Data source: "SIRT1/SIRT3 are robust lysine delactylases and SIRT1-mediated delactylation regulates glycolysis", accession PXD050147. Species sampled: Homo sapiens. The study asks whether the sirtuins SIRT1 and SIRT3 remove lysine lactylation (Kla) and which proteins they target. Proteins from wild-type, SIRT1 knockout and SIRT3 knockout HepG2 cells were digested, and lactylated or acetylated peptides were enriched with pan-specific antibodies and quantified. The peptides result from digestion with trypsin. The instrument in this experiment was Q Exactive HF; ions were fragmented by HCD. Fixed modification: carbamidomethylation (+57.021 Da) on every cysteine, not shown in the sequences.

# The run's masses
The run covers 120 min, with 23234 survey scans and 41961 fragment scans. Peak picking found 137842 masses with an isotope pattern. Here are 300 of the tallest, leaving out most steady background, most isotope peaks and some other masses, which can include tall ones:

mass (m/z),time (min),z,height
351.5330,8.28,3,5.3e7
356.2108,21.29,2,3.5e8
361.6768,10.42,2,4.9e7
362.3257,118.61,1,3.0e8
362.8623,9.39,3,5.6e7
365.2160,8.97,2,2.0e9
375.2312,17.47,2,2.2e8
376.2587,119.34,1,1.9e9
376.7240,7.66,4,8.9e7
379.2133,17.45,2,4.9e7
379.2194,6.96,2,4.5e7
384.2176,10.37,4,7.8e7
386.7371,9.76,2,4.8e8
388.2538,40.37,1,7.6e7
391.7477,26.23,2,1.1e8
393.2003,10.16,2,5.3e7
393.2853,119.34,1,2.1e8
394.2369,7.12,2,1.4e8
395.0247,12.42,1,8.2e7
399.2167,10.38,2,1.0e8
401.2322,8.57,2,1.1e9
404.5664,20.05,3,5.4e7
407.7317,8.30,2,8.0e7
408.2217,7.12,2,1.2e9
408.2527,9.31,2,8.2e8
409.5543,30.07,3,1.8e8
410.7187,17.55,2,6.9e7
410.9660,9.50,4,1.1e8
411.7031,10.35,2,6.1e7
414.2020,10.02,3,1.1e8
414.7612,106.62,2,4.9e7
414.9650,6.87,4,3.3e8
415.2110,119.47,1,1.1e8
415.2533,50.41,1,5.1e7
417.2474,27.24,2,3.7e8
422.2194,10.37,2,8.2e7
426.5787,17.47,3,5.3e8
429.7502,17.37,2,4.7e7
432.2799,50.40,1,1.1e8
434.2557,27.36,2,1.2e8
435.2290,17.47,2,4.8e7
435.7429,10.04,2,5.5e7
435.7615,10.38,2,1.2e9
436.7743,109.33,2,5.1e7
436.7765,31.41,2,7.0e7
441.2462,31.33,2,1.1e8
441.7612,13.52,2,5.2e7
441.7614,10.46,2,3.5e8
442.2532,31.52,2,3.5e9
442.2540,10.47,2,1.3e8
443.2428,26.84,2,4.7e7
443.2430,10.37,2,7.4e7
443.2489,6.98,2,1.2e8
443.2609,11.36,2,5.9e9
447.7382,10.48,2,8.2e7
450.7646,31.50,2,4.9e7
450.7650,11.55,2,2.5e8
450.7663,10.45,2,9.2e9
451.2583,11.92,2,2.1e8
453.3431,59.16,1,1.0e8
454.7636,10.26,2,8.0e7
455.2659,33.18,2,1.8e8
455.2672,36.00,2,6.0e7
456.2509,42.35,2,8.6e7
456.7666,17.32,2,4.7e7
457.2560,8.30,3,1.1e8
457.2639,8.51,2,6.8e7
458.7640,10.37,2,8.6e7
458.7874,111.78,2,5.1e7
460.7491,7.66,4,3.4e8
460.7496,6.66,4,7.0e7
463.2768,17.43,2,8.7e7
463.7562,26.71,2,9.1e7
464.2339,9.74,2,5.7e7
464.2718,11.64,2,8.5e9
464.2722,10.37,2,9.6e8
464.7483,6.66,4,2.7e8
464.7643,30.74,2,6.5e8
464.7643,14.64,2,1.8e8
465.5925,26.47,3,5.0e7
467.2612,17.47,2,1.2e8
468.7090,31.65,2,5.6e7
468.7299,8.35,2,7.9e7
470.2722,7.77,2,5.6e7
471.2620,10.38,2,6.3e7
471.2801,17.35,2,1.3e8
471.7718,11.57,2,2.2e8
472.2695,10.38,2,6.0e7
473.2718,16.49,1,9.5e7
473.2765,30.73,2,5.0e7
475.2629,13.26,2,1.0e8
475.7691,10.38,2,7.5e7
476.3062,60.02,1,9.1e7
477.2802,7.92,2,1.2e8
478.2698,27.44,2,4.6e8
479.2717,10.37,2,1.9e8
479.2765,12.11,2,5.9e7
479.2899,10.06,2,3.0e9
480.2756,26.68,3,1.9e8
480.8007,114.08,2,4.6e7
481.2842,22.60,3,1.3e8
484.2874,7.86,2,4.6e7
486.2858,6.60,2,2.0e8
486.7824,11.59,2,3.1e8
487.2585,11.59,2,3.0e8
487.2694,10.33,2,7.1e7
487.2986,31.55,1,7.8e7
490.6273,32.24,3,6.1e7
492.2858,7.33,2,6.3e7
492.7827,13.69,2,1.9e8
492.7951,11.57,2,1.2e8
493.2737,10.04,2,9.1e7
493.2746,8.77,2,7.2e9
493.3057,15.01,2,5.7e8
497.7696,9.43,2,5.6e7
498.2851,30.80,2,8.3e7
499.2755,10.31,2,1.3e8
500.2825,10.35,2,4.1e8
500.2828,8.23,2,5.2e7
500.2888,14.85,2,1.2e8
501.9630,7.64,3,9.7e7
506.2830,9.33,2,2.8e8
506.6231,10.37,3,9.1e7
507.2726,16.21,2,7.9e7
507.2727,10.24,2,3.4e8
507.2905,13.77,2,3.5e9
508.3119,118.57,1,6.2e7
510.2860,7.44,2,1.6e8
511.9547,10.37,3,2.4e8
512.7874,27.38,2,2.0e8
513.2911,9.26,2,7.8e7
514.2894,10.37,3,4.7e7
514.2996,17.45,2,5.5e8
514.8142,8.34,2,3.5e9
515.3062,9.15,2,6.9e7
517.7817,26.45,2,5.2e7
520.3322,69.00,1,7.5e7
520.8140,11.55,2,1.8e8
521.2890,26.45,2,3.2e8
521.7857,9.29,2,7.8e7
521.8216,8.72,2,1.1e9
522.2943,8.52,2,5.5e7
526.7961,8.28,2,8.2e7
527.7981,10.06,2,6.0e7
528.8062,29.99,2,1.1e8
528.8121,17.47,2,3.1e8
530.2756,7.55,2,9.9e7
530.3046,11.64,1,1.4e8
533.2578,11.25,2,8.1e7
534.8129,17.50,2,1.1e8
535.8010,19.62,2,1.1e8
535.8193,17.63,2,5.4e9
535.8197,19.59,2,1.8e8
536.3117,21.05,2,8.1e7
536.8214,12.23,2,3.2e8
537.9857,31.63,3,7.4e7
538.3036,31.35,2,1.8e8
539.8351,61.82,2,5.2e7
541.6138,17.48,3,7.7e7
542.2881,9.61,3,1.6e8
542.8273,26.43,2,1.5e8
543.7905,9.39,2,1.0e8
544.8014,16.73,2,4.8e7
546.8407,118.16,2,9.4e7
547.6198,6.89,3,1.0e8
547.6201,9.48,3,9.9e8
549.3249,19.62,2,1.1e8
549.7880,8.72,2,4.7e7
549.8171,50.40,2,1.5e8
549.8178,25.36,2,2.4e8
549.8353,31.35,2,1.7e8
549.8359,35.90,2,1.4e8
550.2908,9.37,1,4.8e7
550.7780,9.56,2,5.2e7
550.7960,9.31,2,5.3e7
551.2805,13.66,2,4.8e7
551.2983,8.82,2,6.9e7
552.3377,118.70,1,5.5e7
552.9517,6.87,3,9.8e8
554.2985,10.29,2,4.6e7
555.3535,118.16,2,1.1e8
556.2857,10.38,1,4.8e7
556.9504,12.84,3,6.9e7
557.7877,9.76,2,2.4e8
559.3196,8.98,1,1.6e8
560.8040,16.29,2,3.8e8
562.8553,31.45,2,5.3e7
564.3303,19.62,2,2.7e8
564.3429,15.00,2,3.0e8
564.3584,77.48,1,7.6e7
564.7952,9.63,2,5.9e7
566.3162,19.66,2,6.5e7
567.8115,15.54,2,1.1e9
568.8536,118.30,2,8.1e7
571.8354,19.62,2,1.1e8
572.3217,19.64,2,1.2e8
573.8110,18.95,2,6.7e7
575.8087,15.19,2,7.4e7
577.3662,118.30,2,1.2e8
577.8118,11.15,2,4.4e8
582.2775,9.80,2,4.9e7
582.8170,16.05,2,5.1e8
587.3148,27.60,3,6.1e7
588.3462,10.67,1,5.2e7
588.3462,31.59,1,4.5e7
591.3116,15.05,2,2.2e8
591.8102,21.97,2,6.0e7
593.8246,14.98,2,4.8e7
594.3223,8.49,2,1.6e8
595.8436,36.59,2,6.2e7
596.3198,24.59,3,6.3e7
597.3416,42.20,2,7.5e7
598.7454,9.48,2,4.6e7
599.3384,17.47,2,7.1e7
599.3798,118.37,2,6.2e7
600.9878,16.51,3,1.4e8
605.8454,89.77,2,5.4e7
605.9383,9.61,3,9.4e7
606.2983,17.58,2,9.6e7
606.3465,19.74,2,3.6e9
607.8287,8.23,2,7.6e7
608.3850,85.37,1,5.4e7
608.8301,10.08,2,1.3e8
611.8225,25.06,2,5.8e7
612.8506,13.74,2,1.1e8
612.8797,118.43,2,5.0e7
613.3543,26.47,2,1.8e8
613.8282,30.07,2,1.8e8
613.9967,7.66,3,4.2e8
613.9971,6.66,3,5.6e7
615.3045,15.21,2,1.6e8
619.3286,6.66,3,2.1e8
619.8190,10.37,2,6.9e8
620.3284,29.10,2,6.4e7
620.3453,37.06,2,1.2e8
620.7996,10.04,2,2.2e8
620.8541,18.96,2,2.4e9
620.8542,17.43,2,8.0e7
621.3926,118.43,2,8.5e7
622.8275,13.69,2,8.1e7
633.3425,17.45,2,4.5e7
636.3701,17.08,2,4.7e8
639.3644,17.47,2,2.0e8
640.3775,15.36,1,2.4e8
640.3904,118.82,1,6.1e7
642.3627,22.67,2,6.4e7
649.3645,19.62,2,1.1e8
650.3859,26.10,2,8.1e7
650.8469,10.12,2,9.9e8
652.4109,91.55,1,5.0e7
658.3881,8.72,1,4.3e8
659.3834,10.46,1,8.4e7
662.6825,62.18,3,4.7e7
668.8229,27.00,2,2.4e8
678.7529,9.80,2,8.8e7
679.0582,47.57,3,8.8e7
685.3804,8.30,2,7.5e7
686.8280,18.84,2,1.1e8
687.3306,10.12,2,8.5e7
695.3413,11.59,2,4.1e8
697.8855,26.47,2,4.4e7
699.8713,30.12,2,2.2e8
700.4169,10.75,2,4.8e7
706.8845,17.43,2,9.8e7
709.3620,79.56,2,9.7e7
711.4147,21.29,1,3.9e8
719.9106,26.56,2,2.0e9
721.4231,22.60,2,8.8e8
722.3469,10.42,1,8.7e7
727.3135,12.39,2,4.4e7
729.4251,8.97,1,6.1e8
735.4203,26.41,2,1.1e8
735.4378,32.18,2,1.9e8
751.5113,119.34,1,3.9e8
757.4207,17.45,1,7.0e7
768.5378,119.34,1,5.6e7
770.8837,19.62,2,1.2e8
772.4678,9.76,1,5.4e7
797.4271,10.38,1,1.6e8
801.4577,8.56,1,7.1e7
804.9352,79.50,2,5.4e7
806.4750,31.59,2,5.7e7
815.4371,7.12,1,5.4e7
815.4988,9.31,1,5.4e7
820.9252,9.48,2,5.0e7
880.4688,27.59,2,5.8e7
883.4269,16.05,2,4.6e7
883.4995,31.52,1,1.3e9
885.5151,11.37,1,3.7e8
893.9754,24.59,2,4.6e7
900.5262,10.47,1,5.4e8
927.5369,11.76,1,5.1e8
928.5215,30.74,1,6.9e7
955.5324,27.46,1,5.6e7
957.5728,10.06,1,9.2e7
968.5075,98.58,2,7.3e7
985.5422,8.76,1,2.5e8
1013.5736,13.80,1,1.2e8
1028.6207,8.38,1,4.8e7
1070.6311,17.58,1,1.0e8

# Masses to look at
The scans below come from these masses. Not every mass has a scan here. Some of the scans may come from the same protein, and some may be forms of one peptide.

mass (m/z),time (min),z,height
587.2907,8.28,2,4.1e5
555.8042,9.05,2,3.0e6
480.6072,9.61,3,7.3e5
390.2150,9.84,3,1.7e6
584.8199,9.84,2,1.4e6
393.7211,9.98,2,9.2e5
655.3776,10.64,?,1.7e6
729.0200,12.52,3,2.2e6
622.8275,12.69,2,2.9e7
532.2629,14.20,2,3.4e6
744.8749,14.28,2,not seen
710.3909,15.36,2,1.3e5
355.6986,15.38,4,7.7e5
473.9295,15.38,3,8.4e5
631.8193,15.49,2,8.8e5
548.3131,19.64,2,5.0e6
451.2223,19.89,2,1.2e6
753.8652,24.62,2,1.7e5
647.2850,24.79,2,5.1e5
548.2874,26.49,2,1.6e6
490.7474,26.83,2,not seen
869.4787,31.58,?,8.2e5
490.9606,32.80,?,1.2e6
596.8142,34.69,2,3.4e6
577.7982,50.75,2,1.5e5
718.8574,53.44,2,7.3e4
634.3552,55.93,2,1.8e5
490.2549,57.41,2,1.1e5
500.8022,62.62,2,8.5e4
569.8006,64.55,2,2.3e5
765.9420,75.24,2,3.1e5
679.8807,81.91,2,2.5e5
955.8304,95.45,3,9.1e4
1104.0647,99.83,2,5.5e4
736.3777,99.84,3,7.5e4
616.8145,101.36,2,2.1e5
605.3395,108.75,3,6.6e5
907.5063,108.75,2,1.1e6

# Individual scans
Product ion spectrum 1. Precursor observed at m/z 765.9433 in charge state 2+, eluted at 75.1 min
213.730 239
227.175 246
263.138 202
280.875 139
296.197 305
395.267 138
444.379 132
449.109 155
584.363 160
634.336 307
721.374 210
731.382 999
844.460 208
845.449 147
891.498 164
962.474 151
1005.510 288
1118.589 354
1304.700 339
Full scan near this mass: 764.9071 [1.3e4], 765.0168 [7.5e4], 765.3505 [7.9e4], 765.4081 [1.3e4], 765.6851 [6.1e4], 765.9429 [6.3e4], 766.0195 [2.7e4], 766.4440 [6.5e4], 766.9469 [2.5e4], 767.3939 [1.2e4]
Shortlist:
- LISVLNK(+42.01)STGEVTK	90%
Annotation:
227.175	b2
296.197	b3-H2O
395.267	b4-H2O
634.336	y6
721.374	y7
1005.510	y9
1118.589	y10
1304.700	y12

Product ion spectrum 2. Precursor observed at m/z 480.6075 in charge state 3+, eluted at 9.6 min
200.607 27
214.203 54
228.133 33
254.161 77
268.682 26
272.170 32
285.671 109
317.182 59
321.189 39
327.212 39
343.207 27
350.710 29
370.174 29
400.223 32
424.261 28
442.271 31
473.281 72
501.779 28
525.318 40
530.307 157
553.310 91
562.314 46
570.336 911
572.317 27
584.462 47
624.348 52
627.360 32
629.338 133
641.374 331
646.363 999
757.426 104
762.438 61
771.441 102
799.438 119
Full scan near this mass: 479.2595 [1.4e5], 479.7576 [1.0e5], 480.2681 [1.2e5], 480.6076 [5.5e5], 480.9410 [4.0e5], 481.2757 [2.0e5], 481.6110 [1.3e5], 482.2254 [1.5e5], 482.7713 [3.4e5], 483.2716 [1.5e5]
Shortlist:
- QK(+72.02)RSINLQQPR	80%
Annotation:
254.161	y2-H2O
272.170	y2
321.189	y5++
343.207	b5++
400.223	y3
572.317	b4
624.348	y5-NH3
641.374	y5
771.441	a6
799.438	b6

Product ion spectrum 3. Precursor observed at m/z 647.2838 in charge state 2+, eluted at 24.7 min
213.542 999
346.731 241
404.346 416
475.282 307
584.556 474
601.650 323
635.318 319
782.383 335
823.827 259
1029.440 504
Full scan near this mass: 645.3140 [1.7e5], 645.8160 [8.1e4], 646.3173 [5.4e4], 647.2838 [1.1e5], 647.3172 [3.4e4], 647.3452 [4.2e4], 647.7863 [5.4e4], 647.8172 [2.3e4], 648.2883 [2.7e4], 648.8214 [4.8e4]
Shortlist:
- YTCSFCGK(+42.01)TK	85%
Annotation:
475.282	y4
635.318	y5
782.383	y6
1029.440	y8

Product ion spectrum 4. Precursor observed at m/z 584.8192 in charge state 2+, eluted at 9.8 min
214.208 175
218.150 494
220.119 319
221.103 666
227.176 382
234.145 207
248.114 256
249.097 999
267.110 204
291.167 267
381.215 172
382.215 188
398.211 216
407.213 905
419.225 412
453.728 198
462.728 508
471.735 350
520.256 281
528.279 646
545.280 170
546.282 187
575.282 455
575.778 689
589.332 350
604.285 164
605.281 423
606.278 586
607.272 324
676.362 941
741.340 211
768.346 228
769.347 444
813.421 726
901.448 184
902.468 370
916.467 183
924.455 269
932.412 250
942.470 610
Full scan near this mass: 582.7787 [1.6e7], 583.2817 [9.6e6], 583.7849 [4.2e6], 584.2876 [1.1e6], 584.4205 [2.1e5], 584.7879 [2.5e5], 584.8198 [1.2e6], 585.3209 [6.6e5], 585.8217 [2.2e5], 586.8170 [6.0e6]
Shortlist:
- LLEHSK(+42.01)GAGSK	99%
Annotation:
227.176	b2
234.145	y2
249.097	int EH-H2O
267.110	int EH
291.167	y3
398.211	y8-H2O++
407.213	y8++
419.225	y5
462.728	y9-H2O++
471.735	y9++
528.279	y10++
589.332	y6
676.362	y7
813.421	y8
924.455	y9-H2O
942.470	y9

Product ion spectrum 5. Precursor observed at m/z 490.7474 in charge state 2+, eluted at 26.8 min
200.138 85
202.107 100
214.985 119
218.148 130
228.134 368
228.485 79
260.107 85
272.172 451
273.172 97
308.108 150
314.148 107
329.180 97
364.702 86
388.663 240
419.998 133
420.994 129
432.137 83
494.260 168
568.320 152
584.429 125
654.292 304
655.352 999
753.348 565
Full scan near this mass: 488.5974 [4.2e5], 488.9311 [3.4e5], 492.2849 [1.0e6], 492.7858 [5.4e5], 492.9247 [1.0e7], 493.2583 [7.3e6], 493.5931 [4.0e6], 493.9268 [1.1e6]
Shortlist:
- GK(+42.01)VCFEAK	98%
Annotation:
200.138	a2
218.148	y2
228.134	b2
329.180	y3-H2O
494.260	y4
654.292	y5
753.348	y6

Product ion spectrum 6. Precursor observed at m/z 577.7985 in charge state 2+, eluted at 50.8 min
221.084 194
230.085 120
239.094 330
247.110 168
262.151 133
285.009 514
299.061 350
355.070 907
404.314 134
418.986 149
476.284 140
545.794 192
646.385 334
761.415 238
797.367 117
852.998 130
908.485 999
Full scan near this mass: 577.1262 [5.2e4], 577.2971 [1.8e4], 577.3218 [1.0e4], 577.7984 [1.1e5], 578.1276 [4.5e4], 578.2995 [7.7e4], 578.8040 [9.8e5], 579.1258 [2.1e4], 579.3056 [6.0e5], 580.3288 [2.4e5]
Shortlist:
- VM(+15.99)FDK(+42.01)ITSR	99%
Annotation:
247.110	b2
262.151	y2
476.284	y4
646.385	y5
761.415	y6
908.485	y7

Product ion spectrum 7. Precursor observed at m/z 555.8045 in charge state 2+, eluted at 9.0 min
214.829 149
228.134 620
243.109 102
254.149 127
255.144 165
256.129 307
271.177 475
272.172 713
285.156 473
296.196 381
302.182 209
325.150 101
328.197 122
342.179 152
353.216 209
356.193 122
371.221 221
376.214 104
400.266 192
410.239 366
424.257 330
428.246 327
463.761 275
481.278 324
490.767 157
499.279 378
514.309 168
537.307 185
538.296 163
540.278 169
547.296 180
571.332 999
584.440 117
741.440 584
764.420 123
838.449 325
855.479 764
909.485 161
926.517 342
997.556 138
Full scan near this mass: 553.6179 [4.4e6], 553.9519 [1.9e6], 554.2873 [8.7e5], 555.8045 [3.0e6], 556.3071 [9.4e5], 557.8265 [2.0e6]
Shortlist:
- (+42.01)-AAANK(+42.01)GNKPR	99%
Annotation:
228.134	a3
255.144	y2-NH3
256.129	b3
272.172	y2
285.156	int NK(+42.01)
342.179	int NK(+42.01)G
356.193	int ANK(+42.01)
371.221	y6++
400.266	y3
428.246	y7++
463.761	y8++
490.767	y9-NH3++
499.279	y9++
514.309	y4
540.278	b5
547.296	precursor-NH3++
571.332	y5
741.440	y6
838.449	y7-NH3
855.479	y7
909.485	y8-NH3
926.517	y8
997.556	y9

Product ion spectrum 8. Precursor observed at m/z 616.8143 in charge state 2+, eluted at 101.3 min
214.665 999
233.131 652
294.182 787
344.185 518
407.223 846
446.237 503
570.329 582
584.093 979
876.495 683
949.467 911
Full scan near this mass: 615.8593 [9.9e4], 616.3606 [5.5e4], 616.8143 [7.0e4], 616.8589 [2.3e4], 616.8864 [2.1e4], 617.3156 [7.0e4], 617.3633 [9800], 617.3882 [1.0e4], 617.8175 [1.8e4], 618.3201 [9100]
Shortlist:
- (+42.01)-AK(+42.01)TYDYLFK	90%
Annotation:
294.182	y2
570.329	y4
949.467	y7

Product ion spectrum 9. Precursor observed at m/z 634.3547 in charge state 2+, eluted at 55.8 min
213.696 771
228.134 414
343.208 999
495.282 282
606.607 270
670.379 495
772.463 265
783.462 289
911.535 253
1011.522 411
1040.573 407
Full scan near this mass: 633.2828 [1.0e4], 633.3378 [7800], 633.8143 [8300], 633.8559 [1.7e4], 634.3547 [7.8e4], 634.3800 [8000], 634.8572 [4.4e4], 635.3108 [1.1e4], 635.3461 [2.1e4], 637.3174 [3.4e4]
Shortlist:
- GK(+42.01)EGAIIVDPAR	85%
- (+42.01)-GKEGAIIVDPAR	5%
The peaks do not settle the modification site.
Annotation, assuming the first:
228.134	b2
343.208	y3
670.379	y6
783.462	y7
911.535	y9
1040.573	y10

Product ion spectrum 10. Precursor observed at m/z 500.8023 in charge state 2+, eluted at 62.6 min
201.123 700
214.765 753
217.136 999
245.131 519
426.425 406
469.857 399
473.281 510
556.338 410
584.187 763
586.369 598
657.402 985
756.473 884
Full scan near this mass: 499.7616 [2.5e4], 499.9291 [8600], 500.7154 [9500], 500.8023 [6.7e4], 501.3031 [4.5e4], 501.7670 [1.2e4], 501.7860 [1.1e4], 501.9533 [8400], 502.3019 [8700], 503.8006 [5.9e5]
Shortlist:
- LMVALAK(+42.01)GR	99%
Annotation:
217.136	a2
245.131	b2
473.281	y4
586.369	y5
657.402	y6
756.473	y7

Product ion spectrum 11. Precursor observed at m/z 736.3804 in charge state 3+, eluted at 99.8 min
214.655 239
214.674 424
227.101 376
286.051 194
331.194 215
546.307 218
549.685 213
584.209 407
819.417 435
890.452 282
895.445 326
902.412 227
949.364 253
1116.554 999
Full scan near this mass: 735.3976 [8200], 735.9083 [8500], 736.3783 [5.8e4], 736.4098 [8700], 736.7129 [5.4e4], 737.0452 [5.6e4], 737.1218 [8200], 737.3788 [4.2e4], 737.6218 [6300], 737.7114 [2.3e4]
Shortlist:
- IIDINYYPVPEACLSNK(+42.01)R	90%
Annotation:
227.101	int PE
546.307	y4
819.417	y6
890.452	y7
895.445	b7
1116.554	y9

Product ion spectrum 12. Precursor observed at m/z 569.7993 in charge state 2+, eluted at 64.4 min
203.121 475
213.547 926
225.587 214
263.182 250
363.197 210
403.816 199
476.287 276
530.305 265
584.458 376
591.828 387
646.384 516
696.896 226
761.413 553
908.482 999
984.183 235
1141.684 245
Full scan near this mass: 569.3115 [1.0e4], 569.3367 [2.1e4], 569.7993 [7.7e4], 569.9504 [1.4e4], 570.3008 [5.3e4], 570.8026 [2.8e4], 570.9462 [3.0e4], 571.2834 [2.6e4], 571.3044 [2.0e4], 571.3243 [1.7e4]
Against scan 6, the neutral mass is about 16.00 Da lighter. Recurring here: scan 6's y4, y5, y6 and y7.
Shortlist:
- VMFDK(+42.01)ITSR	99%
Annotation:
203.121	a2
363.197	y3
476.287	y4
646.384	y5
761.413	y6
908.482	y7

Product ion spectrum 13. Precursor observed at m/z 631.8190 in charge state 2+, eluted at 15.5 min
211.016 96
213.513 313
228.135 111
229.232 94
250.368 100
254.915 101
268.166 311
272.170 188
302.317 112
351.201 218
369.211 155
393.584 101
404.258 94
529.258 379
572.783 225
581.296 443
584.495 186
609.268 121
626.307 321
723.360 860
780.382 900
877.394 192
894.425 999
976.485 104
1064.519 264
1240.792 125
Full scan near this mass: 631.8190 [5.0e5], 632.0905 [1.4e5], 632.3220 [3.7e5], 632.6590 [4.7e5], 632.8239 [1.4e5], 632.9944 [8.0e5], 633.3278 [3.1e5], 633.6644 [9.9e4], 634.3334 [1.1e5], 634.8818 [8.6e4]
Shortlist:
- TPK(+42.01)NGPPPCPR	99%
Annotation:
268.166	int PK(+42.01)
272.170	y2
351.201	b3-H2O
369.211	b3
529.258	y4
572.783	y10-NH3++
581.296	y10++
626.307	y5
723.360	y6
780.382	y7
877.394	y8-NH3
894.425	y8

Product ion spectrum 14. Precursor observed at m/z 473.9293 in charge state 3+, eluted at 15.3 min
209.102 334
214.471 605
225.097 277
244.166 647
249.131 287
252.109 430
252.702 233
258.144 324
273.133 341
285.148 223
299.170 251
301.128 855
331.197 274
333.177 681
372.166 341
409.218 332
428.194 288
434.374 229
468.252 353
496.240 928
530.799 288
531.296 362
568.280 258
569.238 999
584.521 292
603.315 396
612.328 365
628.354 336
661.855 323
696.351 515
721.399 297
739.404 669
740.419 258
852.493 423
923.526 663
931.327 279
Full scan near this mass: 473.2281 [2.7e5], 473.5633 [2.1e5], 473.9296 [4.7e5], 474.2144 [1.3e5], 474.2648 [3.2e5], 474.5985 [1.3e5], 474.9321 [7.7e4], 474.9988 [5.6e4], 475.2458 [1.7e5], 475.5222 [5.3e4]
Shortlist:
- PVYHAITK(+42.01)HSPK	99%
Annotation:
244.166	y2
249.131	b4++
331.197	y3
372.166	int YHA
409.218	int TK(+42.01)H
468.252	y4
530.799	y9++
531.296	y9++ 13C
568.280	b5
603.315	y10-H2O++
612.328	y10++
661.855	y11++
721.399	y6-H2O
739.404	y6
852.493	y7
923.526	y8

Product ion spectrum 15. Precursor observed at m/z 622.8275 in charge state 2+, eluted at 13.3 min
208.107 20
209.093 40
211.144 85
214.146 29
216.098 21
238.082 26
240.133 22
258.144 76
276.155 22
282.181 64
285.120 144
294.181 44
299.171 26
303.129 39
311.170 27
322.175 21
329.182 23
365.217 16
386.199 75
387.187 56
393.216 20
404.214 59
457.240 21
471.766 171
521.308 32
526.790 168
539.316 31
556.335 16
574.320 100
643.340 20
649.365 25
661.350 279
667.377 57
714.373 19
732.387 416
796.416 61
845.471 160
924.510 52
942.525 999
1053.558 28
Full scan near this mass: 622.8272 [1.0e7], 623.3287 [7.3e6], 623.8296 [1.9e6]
Shortlist:
- SSQPLASK(+42.01)QEK	99%
Annotation:
211.144	int PL
216.098	int SQ
258.144	y2-H2O
276.155	y2
282.181	int PLA
285.120	b3-H2O
299.171	int K(+42.01)Q
303.129	b3
311.170	int ASK(+42.01)-H2O
322.175	y5-H2O++
329.182	int ASK(+42.01)
386.199	y3-H2O
387.187	y3-NH3
404.214	y3
457.240	int ASK(+42.01)Q
471.766	y8++
526.790	y9-H2O++
539.316	int PLASK(+42.01)
574.320	y4
643.340	y5-H2O
661.350	y5
667.377	int PLASK(+42.01)Q
714.373	y6-H2O
732.387	y6
845.471	y7
924.510	y8-H2O
942.525	y8
1053.558	y9-NH3

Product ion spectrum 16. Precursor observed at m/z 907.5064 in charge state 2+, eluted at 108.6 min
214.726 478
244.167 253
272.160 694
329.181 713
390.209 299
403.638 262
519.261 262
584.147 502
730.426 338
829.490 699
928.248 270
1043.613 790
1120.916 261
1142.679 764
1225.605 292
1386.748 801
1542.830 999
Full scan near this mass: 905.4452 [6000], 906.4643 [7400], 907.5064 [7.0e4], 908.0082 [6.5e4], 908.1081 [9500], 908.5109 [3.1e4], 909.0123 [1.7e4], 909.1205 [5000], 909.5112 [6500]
Shortlist:
- TK(+42.01)GVDEVTIVNILTNR	99%
Annotation:
244.167	a2
272.160	b2
329.181	b3
390.209	y3
730.426	y6
829.490	y7
1043.613	y9
1142.679	y10
1386.748	y12
1542.830	y14

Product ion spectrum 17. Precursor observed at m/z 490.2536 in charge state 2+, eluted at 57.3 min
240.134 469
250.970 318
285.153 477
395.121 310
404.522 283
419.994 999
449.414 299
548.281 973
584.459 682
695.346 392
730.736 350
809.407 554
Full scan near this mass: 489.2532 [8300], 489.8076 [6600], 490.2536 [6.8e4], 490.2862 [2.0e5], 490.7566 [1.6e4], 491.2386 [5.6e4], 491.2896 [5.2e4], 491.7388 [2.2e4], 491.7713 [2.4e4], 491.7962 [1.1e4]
Shortlist:
- K(+42.01)NFPFER	98%
Annotation:
285.153	b2
548.281	y4
695.346	y5
809.407	y6

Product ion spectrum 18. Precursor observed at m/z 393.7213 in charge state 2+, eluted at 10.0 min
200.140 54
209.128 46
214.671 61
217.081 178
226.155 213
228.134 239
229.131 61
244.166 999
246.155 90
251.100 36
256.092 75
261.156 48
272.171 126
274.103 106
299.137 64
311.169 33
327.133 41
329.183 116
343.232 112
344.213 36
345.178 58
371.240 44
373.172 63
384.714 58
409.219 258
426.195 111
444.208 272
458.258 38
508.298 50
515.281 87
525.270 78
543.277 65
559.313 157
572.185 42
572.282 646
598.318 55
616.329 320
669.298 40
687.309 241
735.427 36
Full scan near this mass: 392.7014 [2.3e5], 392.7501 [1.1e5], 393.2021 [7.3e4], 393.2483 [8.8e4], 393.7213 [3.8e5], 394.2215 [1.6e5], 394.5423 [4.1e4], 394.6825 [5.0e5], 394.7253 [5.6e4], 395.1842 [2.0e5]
Shortlist:
- K(+42.01)GTDVPK	95%
Annotation:
200.140	a2
217.081	int TD
226.155	y2-H2O
228.134	b2
244.166	y2
256.092	int GTD-H2O
274.103	int GTD
311.169	b3-H2O
329.183	b3
343.232	y3
373.172	int GTDV
384.714	precursor-H2O++
426.195	b4-H2O
444.208	b4
458.258	y4
515.281	a5
525.270	b5-H2O
543.277	b5
559.313	y5
598.318	y6-H2O
616.329	y6

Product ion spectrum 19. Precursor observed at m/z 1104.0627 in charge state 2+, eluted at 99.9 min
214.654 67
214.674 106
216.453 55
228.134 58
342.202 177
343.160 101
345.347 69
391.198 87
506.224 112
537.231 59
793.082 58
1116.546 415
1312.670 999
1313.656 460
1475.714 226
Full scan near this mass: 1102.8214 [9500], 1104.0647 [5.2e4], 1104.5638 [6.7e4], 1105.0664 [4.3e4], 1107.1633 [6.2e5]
Shortlist:
- IIDINYYPVPEACLSNK(+42.01)R	60%
Annotation:
228.134	int IN
342.202	b3
343.160	int DIN
391.198	int INY
506.224	int DINY
1116.546	y9
1312.670	y11
1475.714	y12

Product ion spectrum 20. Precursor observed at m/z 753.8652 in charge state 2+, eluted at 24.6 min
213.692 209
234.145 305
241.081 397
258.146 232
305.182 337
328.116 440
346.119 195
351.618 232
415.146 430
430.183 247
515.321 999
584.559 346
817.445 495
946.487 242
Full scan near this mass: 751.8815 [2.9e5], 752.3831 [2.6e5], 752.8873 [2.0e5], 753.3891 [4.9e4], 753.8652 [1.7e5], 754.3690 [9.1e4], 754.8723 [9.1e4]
Shortlist:
- (+42.01)-SESSSK(+42.01)SSQPLASK	90%
Annotation:
234.145	y2
241.081	b2-H2O
258.146	int SK(+42.01)
305.182	y3
328.116	b3-H2O
346.119	b3
415.146	b4-H2O
515.321	y5
817.445	y8

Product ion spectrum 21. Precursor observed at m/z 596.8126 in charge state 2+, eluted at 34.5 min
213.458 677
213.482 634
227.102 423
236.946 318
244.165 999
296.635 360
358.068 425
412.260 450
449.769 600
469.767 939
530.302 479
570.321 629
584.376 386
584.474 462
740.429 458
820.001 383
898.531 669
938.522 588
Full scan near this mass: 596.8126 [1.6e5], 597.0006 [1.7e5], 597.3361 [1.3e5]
Shortlist:
- (+42.01)-PEPSK(+42.01)SAPAPK	90%
Annotation:
244.165	y2
412.260	y4
570.321	y6
740.429	y7

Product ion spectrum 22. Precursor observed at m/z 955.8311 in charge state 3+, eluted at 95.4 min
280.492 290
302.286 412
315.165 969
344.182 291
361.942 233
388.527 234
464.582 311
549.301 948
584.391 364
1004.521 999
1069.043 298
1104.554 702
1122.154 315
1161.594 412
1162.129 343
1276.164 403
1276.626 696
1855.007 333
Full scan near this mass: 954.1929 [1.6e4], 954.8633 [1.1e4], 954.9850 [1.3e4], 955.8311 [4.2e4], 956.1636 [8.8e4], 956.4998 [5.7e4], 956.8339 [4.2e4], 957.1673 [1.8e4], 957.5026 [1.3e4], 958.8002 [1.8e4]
Shortlist:
- SGK(+42.01)TELAEPIAIRPTSETVMYPAYAK	60%
Annotation:
315.165	b3
344.182	int TEL
549.301	y5
1004.521	y18++
1069.043	y19++
1104.554	y20++
1276.164	y23++

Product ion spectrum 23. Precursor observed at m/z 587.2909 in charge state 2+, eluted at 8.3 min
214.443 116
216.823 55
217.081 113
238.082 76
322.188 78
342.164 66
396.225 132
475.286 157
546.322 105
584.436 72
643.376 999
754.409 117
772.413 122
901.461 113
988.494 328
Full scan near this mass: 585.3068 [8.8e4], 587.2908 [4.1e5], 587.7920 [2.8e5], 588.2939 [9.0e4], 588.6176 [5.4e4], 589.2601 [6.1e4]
Shortlist:
- GQSEEPAGK(+42.01)TK	95%
Annotation:
217.081	int SE
322.188	y6++
396.225	int PAGK(+42.01)
475.286	y4
546.322	y5
643.376	y6
754.409	y7-H2O
772.413	y7
901.461	y8
988.494	y9

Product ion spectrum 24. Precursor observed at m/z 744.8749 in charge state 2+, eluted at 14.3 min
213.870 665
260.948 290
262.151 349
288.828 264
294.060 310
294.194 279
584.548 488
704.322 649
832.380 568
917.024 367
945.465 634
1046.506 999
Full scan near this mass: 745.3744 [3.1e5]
Shortlist:
- GAGSK(+42.01)TLQQNAESR	85%
Annotation:
262.151	y2
704.322	y6
832.380	y7
945.465	y8
1046.506	y9

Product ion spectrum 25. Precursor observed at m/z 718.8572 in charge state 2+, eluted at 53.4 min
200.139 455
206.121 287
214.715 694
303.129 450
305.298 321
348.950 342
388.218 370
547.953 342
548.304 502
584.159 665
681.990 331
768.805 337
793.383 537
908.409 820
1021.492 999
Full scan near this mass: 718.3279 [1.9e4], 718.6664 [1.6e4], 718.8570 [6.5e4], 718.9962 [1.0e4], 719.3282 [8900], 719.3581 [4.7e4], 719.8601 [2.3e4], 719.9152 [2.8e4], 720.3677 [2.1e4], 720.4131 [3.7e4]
Shortlist:
- STNILDNMGK(+42.01)SSK	85%
Annotation:
303.129	b3
548.304	y5
793.383	y7
908.409	y8
1021.492	y9

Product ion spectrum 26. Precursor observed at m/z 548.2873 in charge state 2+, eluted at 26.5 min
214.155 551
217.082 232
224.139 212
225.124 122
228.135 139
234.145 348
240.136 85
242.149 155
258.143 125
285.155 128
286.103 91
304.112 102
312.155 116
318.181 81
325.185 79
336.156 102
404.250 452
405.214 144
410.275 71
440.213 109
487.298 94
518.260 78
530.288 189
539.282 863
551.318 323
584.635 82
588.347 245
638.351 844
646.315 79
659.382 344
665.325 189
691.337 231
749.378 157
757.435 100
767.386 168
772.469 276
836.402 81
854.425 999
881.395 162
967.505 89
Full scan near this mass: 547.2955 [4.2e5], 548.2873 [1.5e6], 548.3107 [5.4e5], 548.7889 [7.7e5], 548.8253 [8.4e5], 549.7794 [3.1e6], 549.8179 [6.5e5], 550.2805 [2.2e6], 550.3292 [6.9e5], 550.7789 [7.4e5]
Shortlist:
- QLSESFK(+42.01)SK	98%
Annotation:
214.155	a2
217.082	int SE
224.139	b2-H2O
225.124	b2-NH3
234.145	y2
242.149	b2
258.143	int K(+42.01)S
286.103	int SES-H2O
304.112	int SES
312.155	b3-NH3
318.181	int FK(+42.01)
404.250	y3
405.214	int SFK(+42.01)
440.213	b4-H2O
539.282	precursor-H2O++
551.318	y4
638.351	y5
749.378	y6-H2O
767.386	y6
854.425	y7
967.505	y8

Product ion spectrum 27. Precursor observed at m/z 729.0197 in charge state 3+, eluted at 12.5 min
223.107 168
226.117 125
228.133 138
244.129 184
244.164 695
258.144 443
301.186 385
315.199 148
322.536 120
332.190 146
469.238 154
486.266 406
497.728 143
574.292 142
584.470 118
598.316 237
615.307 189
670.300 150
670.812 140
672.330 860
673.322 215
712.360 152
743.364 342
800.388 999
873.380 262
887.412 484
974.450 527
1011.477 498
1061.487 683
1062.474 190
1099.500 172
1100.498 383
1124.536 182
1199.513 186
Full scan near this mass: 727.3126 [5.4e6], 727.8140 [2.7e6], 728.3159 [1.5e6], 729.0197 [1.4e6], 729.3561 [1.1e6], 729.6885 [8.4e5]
Shortlist:
- KDPSK(+42.01)NQGGGLSSSGAGEGQGPK	95%
Annotation:
226.117	b2-H2O
228.133	int GGL
244.129	b2
244.164	y2
258.144	int SK(+42.01)
301.186	y3
469.238	y5-NH3
486.266	y5
497.728	b10-NH3++
598.316	b5
615.307	y6
672.330	y7
673.322	y16++
712.360	b6
743.364	y8
800.388	y9
887.412	y10
974.450	y11
1011.477	b10
1061.487	y12

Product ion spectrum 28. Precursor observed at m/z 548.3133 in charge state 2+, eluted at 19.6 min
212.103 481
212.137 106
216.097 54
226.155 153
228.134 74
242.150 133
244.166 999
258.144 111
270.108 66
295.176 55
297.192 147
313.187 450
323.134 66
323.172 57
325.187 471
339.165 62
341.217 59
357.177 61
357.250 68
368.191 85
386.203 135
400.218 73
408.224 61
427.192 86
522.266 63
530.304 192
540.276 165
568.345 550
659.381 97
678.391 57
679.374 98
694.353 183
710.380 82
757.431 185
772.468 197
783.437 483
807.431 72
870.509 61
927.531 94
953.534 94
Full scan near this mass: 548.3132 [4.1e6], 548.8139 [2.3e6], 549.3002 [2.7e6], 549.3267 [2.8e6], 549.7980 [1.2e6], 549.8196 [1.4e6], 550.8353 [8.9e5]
Shortlist:
- AAK(+42.01)SQPNIPK	99%
Annotation:
212.103	int PN
216.097	int SQ
226.155	y2-H2O
228.134	int NI
242.150	int AK(+42.01)
244.166	y2
258.144	int K(+42.01)S
295.176	b3-H2O
313.187	b3
325.187	int PNI
357.250	y3
368.191	int K(+42.01)SQ-H2O
386.203	int K(+42.01)SQ
400.218	b4
427.192	int SQPN
568.345	y5
679.374	y6-NH3
783.437	y7
953.534	y8

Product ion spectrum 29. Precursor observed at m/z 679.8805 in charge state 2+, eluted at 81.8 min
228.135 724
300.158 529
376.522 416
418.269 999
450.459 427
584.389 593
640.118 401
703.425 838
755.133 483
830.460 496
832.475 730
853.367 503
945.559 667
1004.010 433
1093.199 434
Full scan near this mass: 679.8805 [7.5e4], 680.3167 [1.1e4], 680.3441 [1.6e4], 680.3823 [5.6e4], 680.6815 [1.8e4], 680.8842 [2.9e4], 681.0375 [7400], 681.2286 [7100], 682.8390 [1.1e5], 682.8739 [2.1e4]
Shortlist:
- DALNIETAIK(+42.01)TK	85%
- DALNIETAIKTK(+42.01)	5%
The peaks do not settle the modification site.
Annotation, assuming the first:
228.135	int LN
300.158	b3
418.269	y3
703.425	y6
832.475	y7
945.559	y8

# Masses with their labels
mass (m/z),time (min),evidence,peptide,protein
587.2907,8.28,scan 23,GQSEEPAGK(+42.01)TK,ZC3H11A (or a close relative)
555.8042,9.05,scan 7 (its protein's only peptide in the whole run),(+42.01)-AAANK(+42.01)GNKPR,ADISSP (rests on one peptide)
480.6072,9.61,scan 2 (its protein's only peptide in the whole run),QK(+72.02)RSINLQQPR (uncertain),"CUBN, if the peptide is right (rests on one peptide)"
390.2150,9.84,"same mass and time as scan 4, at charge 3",LLEHSK(+42.01)GAGSK,BAG2
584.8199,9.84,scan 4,LLEHSK(+42.01)GAGSK,BAG2
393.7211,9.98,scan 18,K(+42.01)GTDVPK,ANXA2 (or a close relative)
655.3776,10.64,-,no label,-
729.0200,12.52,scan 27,KDPSK(+42.01)NQGGGLSSSGAGEGQGPK,EPRS1
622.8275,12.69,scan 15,SSQPLASK(+42.01)QEK,HMGA1
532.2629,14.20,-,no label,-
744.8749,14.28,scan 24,GAGSK(+42.01)TLQQNAESR,BAG2
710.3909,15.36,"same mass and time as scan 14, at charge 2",PVYHAITK(+42.01)HSPK,SNRNP200
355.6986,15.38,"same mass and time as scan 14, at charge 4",PVYHAITK(+42.01)HSPK,SNRNP200
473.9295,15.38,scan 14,PVYHAITK(+42.01)HSPK,SNRNP200
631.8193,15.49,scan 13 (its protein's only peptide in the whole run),TPK(+42.01)NGPPPCPR,HCFC1 (rests on one peptide)
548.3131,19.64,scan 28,AAK(+42.01)SQPNIPK,DHCR7
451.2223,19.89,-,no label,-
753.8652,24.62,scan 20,(+42.01)-SESSSK(+42.01)SSQPLASK,HMGA1
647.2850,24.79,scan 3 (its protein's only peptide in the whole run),YTCSFCGK(+42.01)TK,RPL37A (or a close relative) (rests on one peptide)
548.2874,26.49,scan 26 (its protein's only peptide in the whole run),QLSESFK(+42.01)SK,SSRP1 (rests on one peptide)
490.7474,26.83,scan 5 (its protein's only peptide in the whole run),GK(+42.01)VCFEAK,HNRNPUL2 (rests on one peptide)
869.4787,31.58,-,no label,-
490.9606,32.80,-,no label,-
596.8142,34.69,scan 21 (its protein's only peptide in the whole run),(+42.01)-PEPSK(+42.01)SAPAPK,H2BC15 (or a close relative) (rests on one peptide)
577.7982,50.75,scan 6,VM(+15.99)FDK(+42.01)ITSR,RRM1
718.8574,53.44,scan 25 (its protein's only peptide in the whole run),STNILDNMGK(+42.01)SSK,WDHD1 (rests on one peptide)
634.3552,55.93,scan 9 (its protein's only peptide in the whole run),GK(+42.01)EGAIIVDPAR (site uncertain),UNC45A (rests on one peptide)
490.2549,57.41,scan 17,K(+42.01)NFPFER,SNRNP200
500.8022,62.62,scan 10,LMVALAK(+42.01)GR,ANXA2 (or a close relative)
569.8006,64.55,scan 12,VMFDK(+42.01)ITSR,RRM1
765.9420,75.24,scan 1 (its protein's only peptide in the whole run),LISVLNK(+42.01)STGEVTK,HBS1L (rests on one peptide)
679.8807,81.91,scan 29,DALNIETAIK(+42.01)TK (site uncertain),ANXA2 (or a close relative)
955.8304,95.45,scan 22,SGK(+42.01)TELAEPIAIRPTSETVMYPAYAK (uncertain),"EPRS1, if the peptide is right"
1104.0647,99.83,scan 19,IIDINYYPVPEACLSNK(+42.01)R (uncertain),"RRM1, if the peptide is right"
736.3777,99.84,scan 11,IIDINYYPVPEACLSNK(+42.01)R,RRM1
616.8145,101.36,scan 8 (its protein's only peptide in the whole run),(+42.01)-AK(+42.01)TYDYLFK,RAB8A (or a close relative) (rests on one peptide)
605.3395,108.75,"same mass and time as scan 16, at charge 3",TK(+42.01)GVDEVTIVNILTNR,ANXA2
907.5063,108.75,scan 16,TK(+42.01)GVDEVTIVNILTNR,ANXA2

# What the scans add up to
- Scans 4 and 24: 2 peptides of BAG family molecular chaperone regulator 2 (BAG2, O95816). These scans cover residues 190-209 of its 211 residues.
- Scans 6, 11 and 12: 2 peptides of Ribonucleoside-diphosphate reductase large subunit (RRM1, P23921). These scans cover residues 13-21 and 480-497 of its 792 residues. Scan 19 may belong here too.
- Scans 10, 16, 18 and 29: 4 peptides of Annexin A2 (ANXA2, P07355). These scans cover residues 38-63, 170-178 and 206-212 of its 339 residues. 3 of the peptides could also come from a close relative.
- Scans 14 and 17: 2 peptides of U5 small nuclear ribonucleoprotein 200 kDa helicase (SNRNP200, O75643). These scans cover residues 1146-1152 and 1545-1556 of its 2136 residues.
- Scans 15 and 20: 2 peptides of High mobility group protein HMG-I/HMG-Y (HMGA1, P17096). These scans cover residues 2-18 of its 107 residues.